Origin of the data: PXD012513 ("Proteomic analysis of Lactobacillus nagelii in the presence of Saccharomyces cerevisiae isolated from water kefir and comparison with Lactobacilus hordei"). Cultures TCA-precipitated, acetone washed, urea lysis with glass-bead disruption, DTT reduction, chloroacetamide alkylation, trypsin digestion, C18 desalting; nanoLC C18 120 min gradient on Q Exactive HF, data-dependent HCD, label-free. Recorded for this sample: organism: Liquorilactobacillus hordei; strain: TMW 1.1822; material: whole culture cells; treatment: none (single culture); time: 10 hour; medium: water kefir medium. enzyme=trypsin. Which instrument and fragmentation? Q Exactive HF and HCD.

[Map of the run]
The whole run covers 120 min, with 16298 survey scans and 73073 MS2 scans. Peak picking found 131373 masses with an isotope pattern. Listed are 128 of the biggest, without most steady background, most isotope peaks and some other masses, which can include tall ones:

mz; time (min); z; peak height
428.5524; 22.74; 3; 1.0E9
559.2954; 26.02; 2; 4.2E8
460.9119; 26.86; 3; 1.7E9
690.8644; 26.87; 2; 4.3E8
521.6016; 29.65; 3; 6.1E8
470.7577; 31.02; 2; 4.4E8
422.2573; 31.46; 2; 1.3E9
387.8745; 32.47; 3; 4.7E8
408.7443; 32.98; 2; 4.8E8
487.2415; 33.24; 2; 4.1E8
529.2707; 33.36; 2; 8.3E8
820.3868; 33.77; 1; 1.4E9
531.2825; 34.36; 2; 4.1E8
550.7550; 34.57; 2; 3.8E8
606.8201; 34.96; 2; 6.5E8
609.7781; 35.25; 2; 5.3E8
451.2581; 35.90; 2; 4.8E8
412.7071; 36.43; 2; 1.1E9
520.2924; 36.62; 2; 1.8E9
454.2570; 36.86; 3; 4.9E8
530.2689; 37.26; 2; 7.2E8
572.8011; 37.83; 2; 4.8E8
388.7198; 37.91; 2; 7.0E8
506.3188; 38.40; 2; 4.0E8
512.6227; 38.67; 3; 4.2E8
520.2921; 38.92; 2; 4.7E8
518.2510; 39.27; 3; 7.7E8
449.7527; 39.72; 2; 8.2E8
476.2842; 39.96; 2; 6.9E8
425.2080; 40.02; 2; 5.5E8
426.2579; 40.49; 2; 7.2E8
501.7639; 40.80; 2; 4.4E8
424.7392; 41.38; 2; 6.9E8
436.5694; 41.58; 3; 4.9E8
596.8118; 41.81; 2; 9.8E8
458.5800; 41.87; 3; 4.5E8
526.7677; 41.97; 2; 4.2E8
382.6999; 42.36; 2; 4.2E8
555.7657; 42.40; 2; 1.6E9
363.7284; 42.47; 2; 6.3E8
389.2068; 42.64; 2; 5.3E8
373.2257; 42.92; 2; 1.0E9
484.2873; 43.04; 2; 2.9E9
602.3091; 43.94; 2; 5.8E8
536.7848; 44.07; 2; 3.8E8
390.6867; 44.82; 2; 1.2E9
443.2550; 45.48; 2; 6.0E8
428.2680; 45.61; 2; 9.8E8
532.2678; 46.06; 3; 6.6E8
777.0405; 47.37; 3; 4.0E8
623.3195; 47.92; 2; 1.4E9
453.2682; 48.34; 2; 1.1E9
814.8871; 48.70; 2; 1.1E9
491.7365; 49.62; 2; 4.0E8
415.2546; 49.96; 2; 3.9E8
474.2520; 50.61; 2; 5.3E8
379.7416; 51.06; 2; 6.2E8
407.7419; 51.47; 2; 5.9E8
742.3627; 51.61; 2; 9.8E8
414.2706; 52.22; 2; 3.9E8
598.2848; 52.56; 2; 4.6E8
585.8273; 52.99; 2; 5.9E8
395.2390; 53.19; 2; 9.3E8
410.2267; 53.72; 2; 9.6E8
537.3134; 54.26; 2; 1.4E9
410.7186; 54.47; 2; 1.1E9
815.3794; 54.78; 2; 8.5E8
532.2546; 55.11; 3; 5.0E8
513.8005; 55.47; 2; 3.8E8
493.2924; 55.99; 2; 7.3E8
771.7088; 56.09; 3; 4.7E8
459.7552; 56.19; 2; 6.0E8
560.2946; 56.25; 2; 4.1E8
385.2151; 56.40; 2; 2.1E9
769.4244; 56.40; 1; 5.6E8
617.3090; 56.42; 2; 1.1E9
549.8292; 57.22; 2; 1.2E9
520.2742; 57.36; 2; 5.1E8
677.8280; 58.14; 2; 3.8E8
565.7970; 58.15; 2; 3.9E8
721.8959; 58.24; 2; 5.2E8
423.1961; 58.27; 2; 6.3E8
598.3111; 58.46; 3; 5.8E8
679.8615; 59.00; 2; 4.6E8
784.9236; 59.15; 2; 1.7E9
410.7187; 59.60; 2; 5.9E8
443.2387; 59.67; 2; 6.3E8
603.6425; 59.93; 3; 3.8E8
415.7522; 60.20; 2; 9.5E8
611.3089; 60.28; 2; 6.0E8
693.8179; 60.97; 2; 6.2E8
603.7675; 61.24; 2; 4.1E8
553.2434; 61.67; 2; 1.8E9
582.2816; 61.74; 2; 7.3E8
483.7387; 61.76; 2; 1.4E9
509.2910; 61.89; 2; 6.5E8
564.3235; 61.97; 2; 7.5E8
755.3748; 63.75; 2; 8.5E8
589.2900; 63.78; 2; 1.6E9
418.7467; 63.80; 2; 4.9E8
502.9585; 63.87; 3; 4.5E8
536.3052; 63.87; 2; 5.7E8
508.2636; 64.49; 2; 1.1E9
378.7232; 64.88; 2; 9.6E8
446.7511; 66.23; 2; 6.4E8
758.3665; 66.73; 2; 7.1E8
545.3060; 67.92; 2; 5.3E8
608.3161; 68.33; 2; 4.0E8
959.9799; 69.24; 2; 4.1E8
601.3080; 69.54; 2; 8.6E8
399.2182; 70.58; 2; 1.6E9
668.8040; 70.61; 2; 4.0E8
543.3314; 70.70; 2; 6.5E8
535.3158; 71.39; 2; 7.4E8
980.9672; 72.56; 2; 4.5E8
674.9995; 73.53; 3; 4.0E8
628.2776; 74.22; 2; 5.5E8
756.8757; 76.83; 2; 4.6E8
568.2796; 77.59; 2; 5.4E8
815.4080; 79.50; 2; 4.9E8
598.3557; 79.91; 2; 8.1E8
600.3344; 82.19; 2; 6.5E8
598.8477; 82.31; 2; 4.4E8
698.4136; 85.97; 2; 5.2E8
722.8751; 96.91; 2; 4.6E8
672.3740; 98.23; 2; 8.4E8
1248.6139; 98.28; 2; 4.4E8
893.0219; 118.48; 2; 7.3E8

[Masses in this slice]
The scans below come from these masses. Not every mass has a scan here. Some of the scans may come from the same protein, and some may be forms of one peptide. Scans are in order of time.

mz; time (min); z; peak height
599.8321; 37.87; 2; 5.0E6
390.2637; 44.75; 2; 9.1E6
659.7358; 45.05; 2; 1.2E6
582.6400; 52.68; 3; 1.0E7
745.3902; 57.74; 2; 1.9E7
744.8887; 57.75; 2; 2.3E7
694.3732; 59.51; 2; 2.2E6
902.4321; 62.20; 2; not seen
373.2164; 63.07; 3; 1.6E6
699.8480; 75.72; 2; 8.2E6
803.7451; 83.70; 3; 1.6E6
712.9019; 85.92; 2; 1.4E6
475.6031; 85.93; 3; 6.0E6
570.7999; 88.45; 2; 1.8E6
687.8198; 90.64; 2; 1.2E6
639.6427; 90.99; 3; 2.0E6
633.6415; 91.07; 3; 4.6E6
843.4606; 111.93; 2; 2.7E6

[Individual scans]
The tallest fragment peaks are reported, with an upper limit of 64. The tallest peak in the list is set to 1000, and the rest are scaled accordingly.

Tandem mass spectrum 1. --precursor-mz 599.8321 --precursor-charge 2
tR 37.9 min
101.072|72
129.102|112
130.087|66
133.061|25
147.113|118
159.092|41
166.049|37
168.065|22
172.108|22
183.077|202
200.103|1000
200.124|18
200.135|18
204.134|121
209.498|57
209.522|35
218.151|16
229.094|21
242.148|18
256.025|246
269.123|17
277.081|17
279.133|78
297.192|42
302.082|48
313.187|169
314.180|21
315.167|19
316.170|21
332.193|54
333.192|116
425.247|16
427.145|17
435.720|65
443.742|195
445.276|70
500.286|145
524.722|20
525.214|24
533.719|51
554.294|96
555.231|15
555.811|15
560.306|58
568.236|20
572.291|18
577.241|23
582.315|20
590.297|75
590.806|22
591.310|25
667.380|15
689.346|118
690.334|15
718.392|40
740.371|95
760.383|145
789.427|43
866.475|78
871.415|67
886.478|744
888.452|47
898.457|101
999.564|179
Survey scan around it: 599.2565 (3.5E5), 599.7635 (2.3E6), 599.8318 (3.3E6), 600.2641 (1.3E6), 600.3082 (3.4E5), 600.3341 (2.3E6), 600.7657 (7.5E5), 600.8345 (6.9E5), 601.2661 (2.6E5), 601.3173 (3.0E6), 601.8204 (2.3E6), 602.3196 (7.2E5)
Possible identities:
1) AQLPAKQEWK [99%]
From: Valine--tRNA ligase (valS, A0A3Q8CCW3, Liquorilactobacillus hordei)
Fragment annotation: 101.07 imm. Q; 129.10 y1-H2O; 130.09 y1-NH3; 147.11 y1; 159.09 imm. W; 172.11 a2; 183.08 b2-NH3; 200.10 b2; 242.15 int QL; 297.19 int PAK; 313.19 b3; 316.17 y2-NH3; 333.19 y2; 443.74 y7++; 500.29 y8++; 554.29 int PAKQE; 590.30 y4; 718.39 y5; 740.37 int PAKQEW; 789.43 y6; 866.48 b8; 886.48 y7; 999.56 y8

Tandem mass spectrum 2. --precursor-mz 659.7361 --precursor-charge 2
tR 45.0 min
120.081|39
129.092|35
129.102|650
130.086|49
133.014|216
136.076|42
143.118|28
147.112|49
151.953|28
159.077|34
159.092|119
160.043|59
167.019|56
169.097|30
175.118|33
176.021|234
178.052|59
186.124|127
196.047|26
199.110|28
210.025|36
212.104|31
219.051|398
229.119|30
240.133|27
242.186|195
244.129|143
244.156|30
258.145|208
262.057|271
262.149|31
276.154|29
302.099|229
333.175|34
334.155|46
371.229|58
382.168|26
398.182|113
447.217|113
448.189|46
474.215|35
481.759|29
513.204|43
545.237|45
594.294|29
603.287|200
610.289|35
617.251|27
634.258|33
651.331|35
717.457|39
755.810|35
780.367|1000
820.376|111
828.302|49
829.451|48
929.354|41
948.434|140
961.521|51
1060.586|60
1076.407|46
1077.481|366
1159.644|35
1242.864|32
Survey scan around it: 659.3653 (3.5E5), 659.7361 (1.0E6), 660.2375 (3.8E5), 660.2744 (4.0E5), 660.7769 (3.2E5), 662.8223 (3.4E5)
Possible identities: no reliable match

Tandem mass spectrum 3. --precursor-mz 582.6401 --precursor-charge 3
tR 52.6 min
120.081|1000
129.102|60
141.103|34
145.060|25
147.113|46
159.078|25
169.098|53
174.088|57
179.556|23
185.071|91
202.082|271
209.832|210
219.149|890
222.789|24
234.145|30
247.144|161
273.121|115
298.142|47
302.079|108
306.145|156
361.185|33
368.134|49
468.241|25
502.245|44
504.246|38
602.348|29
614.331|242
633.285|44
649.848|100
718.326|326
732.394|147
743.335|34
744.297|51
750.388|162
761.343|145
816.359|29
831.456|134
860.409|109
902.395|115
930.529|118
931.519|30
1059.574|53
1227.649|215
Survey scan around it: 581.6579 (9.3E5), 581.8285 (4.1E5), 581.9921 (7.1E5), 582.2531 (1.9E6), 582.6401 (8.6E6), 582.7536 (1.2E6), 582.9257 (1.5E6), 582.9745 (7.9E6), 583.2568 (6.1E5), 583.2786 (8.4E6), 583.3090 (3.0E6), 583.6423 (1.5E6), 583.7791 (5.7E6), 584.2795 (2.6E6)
Possible identities:
1) FVSNAPAEVVAQEKEK [99%]
From: Valine--tRNA ligase (valS, A0A3Q8CCW3, Liquorilactobacillus hordei)
Fragment annotation: 120.08 imm. F; 129.10 y1-H2O; 141.10 int AP-CO; 147.11 y1; 169.10 int AP; 174.09 int SN-CO; 202.08 int SN; 219.15 a2; 247.14 b2; 273.12 int SNA; 298.14 int PAE; 614.33 y11++; 649.85 y12++; 732.39 y6; 750.39 y14++; 831.46 y7; 930.53 y8; 1059.57 y9; 1227.65 y11

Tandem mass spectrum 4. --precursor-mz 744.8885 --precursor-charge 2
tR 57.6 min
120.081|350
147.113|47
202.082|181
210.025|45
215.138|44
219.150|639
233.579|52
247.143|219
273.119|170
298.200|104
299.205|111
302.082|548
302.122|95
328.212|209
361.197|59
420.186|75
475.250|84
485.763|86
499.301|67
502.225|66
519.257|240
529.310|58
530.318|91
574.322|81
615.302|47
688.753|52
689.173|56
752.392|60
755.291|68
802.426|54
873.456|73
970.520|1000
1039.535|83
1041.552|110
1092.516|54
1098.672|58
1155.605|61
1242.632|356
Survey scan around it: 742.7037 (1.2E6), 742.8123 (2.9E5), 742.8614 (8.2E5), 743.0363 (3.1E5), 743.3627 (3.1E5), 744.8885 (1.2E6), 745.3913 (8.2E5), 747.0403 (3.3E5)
Relative to scan 3, the neutral mass is about 257.14 Da lighter. Recurring here: scan 3's b2 and y1. Shifted by that mass, divided by the ion's charge: scan 3's y6 to 475.25 (y4 here), y7 to 574.32 (y5 here), y9 to 802.43 (y7 here), y11 to 970.52 (y9 here), y11++ to 485.76 (y9++ here).
Possible identities:
1) FVSNAPAEVVAQEK [99%]
From: Valine--tRNA ligase (valS, A0A3Q8CCW3, Liquorilactobacillus hordei)
Fragment annotation: 120.08 imm. F; 147.11 y1; 202.08 int SN; 219.15 a2; 247.14 b2; 273.12 int SNA; 475.25 y4; 485.76 y9++; 502.23 b5-NH3; 519.26 b5; 574.32 y5; 802.43 y7; 873.46 y8; 970.52 y9; 1041.55 y10; 1155.61 y11; 1242.63 y12

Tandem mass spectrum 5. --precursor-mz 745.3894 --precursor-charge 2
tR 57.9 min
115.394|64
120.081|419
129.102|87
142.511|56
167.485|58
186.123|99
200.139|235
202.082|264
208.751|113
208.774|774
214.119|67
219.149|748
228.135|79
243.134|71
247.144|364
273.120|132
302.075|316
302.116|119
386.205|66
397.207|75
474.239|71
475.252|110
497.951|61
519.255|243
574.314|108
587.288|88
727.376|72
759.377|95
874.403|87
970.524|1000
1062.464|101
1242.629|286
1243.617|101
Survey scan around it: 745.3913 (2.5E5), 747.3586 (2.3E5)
Possible identities:
1) FVSNAPAEVVAQEK as its M+1 isotope [90%]
From: Valine--tRNA ligase (valS, A0A3Q8CCW3, Liquorilactobacillus hordei)
Fragment annotation: 120.08 imm. F; 129.10 y1-H2O; 202.08 int SN; 219.15 a2; 247.14 b2; 273.12 int SNA; 386.21 y3-H2O; 397.21 int PAEV; 475.25 y4; 519.26 b5; 574.31 y5; 970.52 y9; 1242.63 y12

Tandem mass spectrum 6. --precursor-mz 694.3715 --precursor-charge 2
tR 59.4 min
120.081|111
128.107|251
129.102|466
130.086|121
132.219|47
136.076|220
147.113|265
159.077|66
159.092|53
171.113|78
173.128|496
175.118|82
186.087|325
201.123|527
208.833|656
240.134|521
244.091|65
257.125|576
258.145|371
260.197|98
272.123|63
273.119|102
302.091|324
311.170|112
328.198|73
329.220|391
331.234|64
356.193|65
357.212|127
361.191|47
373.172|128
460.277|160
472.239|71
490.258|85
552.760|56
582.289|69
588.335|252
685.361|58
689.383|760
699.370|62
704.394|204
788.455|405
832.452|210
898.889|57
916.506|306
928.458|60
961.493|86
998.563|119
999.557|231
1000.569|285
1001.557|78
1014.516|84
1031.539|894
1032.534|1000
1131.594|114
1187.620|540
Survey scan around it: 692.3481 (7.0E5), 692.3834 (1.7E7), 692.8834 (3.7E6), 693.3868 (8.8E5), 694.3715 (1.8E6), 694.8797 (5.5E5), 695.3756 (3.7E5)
Possible identities:
1) VTGVDQVTQEAIK [99%]
From: Cell division protein DivIB (divIB, A0A3S6QXL2, Liquorilactobacillus hordei)
Fragment annotation: 129.10 y1-H2O; 130.09 y1-NH3; 147.11 y1; 159.08 int TG; 173.13 a2; 201.12 b2; 240.13 b3-H2O; 244.09 int DQ; 258.15 b3; 260.20 y2; 272.12 int GVD; 329.22 a4; 331.23 y3; 357.21 b4; 373.17 int TGVD; 460.28 y4; 472.24 b5; 582.29 b6-H2O; 588.34 y5; 689.38 y6; 699.37 b7; 788.46 y7; 916.51 y8; 1014.52 y9-NH3; 1031.54 y9; 1187.62 y11
Looks chimeric with: ANAVAEQTLSEVR (2+, m/z 694.36): 175.12 y1; 186.09 b2; 257.13 b3; 356.19 b4; 704.39 y6; 832.45 y7; 961.49 y8; 1032.53 y9; 1131.59 y10

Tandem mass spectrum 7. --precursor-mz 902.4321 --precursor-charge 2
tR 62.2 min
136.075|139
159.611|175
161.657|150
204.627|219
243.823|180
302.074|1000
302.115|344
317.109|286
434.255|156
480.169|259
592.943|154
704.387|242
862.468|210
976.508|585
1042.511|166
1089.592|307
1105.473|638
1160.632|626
Possible identities:
1) SDNYYALNSAGNVSTVK as its M+1 isotope [99%]
From: Cell division protein DivIB (divIB, A0A3S6QXL2, Liquorilactobacillus hordei)
Fragment annotation: 136.08 imm. Y; 317.11 b3; 434.26 y4; 480.17 b4; 704.39 y7; 862.47 y9; 976.51 y10; 1089.59 y11; 1160.63 y12

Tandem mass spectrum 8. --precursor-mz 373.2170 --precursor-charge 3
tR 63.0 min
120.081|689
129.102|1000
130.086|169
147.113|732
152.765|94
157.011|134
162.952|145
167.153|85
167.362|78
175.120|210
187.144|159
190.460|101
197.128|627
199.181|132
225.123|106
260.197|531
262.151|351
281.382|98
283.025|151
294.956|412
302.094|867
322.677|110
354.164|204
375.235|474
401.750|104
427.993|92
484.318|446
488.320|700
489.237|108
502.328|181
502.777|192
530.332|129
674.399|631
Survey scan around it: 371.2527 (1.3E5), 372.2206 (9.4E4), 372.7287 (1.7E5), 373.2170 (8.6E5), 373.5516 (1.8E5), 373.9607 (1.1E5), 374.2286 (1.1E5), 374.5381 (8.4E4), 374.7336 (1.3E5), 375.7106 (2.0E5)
Possible identities:
1) LSDKWIISR [99%]
From: Valine--tRNA ligase (valS, A0A3Q8CCW3, Liquorilactobacillus hordei)
Fragment annotation: 175.12 y1; 262.15 y2; 375.24 y3; 401.75 y6++; 488.32 y4; 502.78 y8++; 674.40 y5

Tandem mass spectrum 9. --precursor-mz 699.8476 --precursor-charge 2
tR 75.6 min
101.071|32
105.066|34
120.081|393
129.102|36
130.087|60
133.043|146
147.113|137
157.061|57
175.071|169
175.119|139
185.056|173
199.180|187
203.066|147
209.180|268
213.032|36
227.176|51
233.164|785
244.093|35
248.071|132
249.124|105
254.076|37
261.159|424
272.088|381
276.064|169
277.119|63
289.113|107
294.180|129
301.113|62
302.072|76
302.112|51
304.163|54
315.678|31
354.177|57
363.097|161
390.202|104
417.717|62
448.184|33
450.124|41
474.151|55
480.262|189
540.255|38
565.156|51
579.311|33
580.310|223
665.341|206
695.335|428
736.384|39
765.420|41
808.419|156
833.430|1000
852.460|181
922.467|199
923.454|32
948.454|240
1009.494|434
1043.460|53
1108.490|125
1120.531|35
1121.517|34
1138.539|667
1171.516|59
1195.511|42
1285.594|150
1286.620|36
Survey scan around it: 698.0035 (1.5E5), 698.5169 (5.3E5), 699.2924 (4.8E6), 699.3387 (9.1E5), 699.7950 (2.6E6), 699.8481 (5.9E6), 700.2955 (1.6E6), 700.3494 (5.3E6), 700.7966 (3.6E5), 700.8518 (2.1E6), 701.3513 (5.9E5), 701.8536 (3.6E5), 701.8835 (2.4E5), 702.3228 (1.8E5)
Possible identities:
1) IFESNIDYIER [99%]
From: Valine--tRNA ligase (valS, A0A3Q8CCW3, Liquorilactobacillus hordei)
Fragment annotation: 120.08 imm. F; 175.12 y1; 233.16 a2; 249.12 int FE-CO; 261.16 b2; 277.12 int FE; 304.16 y2; 390.20 b3; 580.31 y4; 695.34 y5; 808.42 y6; 922.47 y7; 1009.49 y8; 1120.53 y9-H2O; 1121.52 y9-NH3; 1138.54 y9; 1285.59 y10

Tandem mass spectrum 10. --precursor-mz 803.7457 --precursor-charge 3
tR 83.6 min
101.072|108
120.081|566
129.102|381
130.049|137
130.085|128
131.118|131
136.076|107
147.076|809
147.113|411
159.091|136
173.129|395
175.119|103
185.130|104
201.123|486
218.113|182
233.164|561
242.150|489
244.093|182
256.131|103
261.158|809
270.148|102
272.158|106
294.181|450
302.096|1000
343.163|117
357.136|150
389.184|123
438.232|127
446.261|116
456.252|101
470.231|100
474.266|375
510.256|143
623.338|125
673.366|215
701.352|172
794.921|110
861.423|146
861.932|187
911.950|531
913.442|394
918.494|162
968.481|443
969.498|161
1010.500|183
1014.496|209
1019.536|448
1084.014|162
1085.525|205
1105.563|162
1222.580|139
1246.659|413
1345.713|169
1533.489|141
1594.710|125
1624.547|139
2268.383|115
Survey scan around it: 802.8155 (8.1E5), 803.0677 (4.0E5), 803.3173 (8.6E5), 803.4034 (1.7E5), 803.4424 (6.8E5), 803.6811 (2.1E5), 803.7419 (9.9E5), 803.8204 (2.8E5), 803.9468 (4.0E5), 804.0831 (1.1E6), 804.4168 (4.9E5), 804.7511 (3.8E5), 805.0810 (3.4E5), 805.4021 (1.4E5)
Possible identities:
1) LSSSVLTGISEIHATPDSVNPER [90%]
From: Cell division protein DivIB (divIB, A0A3S6QXL2, Liquorilactobacillus hordei)
Fragment annotation: 173.13 a2; 175.12 y1; 201.12 b2; 270.15 b3-H2O; 456.25 b5-H2O; 701.35 y6; 861.42 y16++; 861.93 y16++ 13C; 911.95 y17++; 913.44 y8; 968.48 y18++; 1014.50 y9; 1085.53 y10; 1222.58 y11

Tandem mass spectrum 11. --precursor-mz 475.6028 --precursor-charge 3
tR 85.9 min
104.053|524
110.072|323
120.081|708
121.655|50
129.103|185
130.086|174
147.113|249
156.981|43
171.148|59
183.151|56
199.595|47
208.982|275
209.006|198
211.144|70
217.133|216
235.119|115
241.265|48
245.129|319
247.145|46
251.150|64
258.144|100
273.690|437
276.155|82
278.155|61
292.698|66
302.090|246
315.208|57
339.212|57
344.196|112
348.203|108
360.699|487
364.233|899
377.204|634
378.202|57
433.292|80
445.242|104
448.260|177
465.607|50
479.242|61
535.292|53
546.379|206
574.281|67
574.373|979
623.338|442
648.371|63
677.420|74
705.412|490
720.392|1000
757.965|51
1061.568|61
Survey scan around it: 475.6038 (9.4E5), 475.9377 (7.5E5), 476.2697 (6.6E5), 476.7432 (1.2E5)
Possible identities:
1) LLHPIMPFVTEK [99%]
From: Valine--tRNA ligase (valS, A0A3Q8CCW3, Liquorilactobacillus hordei)
Fragment annotation: 104.05 imm. M; 110.07 imm. H; 120.08 imm. F; 129.10 y1-H2O; 130.09 y1-NH3; 147.11 y1; 211.14 int PI; 217.13 int PF-CO; 235.12 int HP; 245.13 int PF; 247.15 int FV; 251.15 int LH; 258.14 y2-H2O; 276.16 y2; 344.20 int PFV; 348.20 int LHP; 360.70 y6++; 364.23 b3; 377.20 y3; 445.24 int PFVT; 479.24 int HPIM; 546.38 a5; 574.37 b5; 623.34 y5; 677.42 a6; 705.41 b6; 720.39 y6; 1061.57 y9

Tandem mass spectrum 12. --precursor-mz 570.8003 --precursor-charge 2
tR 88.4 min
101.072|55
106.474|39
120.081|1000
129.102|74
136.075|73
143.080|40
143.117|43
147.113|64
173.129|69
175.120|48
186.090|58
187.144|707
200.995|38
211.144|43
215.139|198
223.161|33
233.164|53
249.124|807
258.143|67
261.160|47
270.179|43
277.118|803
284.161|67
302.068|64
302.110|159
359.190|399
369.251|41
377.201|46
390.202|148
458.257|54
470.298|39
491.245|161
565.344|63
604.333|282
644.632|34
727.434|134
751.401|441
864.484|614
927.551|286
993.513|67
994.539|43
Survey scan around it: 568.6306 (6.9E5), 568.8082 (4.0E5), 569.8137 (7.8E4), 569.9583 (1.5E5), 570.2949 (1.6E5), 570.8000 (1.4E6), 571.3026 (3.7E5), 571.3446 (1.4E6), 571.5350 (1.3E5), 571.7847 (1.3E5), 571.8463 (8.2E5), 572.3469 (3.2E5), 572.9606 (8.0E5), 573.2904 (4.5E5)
Possible identities:
1) FELFLNTEK [99%]
From: Uncharacterized protein (BSQ49_03210, A0A3S6QMT9, Liquorilactobacillus hordei)
Fragment annotation: 120.08 imm. F; 129.10 y1-H2O; 147.11 y1; 233.16 int LF-CO; 249.12 a2; 258.14 y2-H2O; 261.16 int LF; 277.12 b2; 359.19 y3-H2O; 377.20 y3; 390.20 b3; 491.25 y4; 604.33 y5; 751.40 y6; 864.48 y7; 993.51 y8

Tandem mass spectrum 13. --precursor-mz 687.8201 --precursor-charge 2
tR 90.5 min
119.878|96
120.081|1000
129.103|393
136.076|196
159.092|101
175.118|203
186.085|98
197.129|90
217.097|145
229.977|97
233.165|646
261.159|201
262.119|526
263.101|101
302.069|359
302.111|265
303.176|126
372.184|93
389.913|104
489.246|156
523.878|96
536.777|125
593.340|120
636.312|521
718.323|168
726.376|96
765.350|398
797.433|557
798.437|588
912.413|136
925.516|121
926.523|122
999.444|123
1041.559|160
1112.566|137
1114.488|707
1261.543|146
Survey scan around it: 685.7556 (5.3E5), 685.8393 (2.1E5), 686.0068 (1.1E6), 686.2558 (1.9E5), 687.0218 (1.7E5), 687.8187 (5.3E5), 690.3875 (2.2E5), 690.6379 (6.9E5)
Possible identities:
1) LFDSFEFGEAGR [99%]
From: Valine--tRNA ligase (valS, A0A3Q8CCW3, Liquorilactobacillus hordei)
Fragment annotation: 120.08 imm. F; 175.12 y1; 233.17 a2; 261.16 b2; 263.10 int FD; 303.18 y3; 489.25 y5; 636.31 y6; 765.35 y7; 912.41 y8; 999.44 y9; 1114.49 y10; 1261.54 y11

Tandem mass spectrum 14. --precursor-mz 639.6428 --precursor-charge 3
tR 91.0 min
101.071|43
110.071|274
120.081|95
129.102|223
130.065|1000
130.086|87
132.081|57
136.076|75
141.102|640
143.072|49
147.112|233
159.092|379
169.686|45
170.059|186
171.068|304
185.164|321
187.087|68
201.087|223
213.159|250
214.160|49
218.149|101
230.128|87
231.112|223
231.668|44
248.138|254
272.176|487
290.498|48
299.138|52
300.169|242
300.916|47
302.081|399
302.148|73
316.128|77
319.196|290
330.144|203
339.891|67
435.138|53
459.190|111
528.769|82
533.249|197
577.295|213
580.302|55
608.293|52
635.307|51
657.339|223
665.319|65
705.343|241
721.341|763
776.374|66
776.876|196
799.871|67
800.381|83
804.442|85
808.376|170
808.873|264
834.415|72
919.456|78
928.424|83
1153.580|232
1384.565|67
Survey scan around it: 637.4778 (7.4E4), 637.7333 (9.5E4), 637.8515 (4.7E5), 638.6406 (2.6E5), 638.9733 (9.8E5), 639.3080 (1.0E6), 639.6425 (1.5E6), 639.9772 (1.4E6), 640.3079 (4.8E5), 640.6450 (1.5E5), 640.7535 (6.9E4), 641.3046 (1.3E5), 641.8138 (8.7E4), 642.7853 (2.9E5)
Possible identities:
1) IWWEM(ox)PHDGESLVTAK as its M+2 isotope [98%]
From: Valine--tRNA ligase (valS, A0A3Q8CCW3, Liquorilactobacillus hordei)
Fragment annotation: 110.07 imm. H; 129.10 y1-H2O; 130.09 y1-NH3; 147.11 y1; 159.09 imm. W; 218.15 y2; 272.18 a2; 300.17 b2; 319.20 y3; 528.77 y10++; 577.30 y11++; 776.37 y14-CH4SO++; 776.88 y14-CH4SO++ 13C; 804.44 y8; 808.38 y14++; 808.87 y14++ 13C; 1153.58 y11; 1384.57 b11

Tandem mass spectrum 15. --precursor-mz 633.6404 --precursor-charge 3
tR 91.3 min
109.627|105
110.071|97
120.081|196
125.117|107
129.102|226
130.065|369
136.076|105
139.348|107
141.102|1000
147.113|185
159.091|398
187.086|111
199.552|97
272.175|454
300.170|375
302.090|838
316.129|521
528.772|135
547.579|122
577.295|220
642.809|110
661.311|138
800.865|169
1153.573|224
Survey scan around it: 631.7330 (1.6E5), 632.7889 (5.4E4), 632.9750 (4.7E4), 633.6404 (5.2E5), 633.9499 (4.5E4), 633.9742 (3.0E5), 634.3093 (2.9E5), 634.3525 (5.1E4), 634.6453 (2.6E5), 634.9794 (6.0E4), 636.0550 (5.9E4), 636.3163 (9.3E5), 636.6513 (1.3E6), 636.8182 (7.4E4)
Possible identities:
1) IWWEMPHDGESLVTAK [90%]
From: Valine--tRNA ligase (valS, A0A3Q8CCW3, Liquorilactobacillus hordei)
Fragment annotation: 110.07 imm. H; 129.10 y1-H2O; 147.11 y1; 159.09 imm. W; 272.18 a2; 300.17 b2; 528.77 y10++; 577.30 y11++; 642.81 y12++; 1153.57 y11

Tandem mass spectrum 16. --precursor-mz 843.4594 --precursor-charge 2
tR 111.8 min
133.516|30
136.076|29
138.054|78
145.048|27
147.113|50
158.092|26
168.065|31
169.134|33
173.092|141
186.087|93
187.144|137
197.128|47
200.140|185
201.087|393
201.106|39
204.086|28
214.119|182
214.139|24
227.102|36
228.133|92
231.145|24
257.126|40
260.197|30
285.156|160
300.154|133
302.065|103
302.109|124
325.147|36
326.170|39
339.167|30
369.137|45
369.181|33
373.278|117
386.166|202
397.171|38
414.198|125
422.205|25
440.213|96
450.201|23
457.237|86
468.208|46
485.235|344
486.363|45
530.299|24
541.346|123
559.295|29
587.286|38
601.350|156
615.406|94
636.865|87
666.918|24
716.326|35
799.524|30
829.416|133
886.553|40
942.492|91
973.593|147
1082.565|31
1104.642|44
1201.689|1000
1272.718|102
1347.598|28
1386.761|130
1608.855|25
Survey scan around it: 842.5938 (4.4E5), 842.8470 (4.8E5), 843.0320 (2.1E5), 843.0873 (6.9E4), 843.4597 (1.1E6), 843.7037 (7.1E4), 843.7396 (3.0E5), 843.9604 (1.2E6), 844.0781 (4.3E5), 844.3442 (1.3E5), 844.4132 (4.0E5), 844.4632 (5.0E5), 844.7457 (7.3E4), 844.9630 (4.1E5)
Possible identities:
1) AEVNAPMSSAIEILIK [99%]
From: Valine--tRNA ligase (valS, A0A3Q8CCW3, Liquorilactobacillus hordei)
Fragment annotation: 147.11 y1; 158.09 int NA-CO; 173.09 a2; 186.09 int NA; 201.09 b2; 214.12 int VN; 260.20 y2; 285.16 int VNA; 300.15 b3; 373.28 y3; 397.17 b4-NH3; 414.20 b4; 457.24 a5; 468.21 b5-NH3; 485.24 b5; 486.36 y4; 587.29 int PMSSAI; 601.35 y11++; 615.41 y5; 636.87 y12++; 799.52 y7; 886.55 y8; 973.59 y9; 1104.64 y10; 1201.69 y11; 1272.72 y12; 1386.76 y13

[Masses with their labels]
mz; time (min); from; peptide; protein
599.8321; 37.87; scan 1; AQLPAKQEWK; valS
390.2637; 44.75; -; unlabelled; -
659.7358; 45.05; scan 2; unlabelled; -
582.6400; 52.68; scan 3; FVSNAPAEVVAQEKEK; valS
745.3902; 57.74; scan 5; FVSNAPAEVVAQEK as its M+1 isotope; valS
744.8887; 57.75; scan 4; FVSNAPAEVVAQEK; valS
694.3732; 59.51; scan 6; VTGVDQVTQEAIK; divIB
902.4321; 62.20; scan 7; SDNYYALNSAGNVSTVK as its M+1 isotope; divIB
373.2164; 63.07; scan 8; LSDKWIISR; valS
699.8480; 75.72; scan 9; IFESNIDYIER; valS
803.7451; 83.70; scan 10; LSSSVLTGISEIHATPDSVNPER; divIB
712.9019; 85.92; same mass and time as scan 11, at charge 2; LLHPIMPFVTEK; valS
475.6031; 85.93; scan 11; LLHPIMPFVTEK; valS
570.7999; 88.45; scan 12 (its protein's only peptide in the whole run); FELFLNTEK; Uncharacterized protein (A0A3S6QMT9) (rests on one peptide)
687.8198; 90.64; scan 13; LFDSFEFGEAGR; valS
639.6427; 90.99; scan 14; IWWEM(ox)PHDGESLVTAK as its M+2 isotope; valS
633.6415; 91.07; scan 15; IWWEMPHDGESLVTAK; valS
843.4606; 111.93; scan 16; AEVNAPMSSAIEILIK; valS

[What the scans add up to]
- Scans 1, 3, 4, 5, 8, 9, 11, 13, 14, 15 and 16: 9 peptides of Valine--tRNA ligase (valS, A0A3Q8CCW3, Liquorilactobacillus hordei). These scans cover residues 613-631, 642-653, 700-727, 759-774, 783-793 and 862-877 of its 898 residues.
- Scans 6, 7 and 10: 3 peptides of Cell division protein DivIB (divIB, A0A3S6QXL2, Liquorilactobacillus hordei). These scans cover residues 34-46, 106-122 and 152-174 of its 224 residues.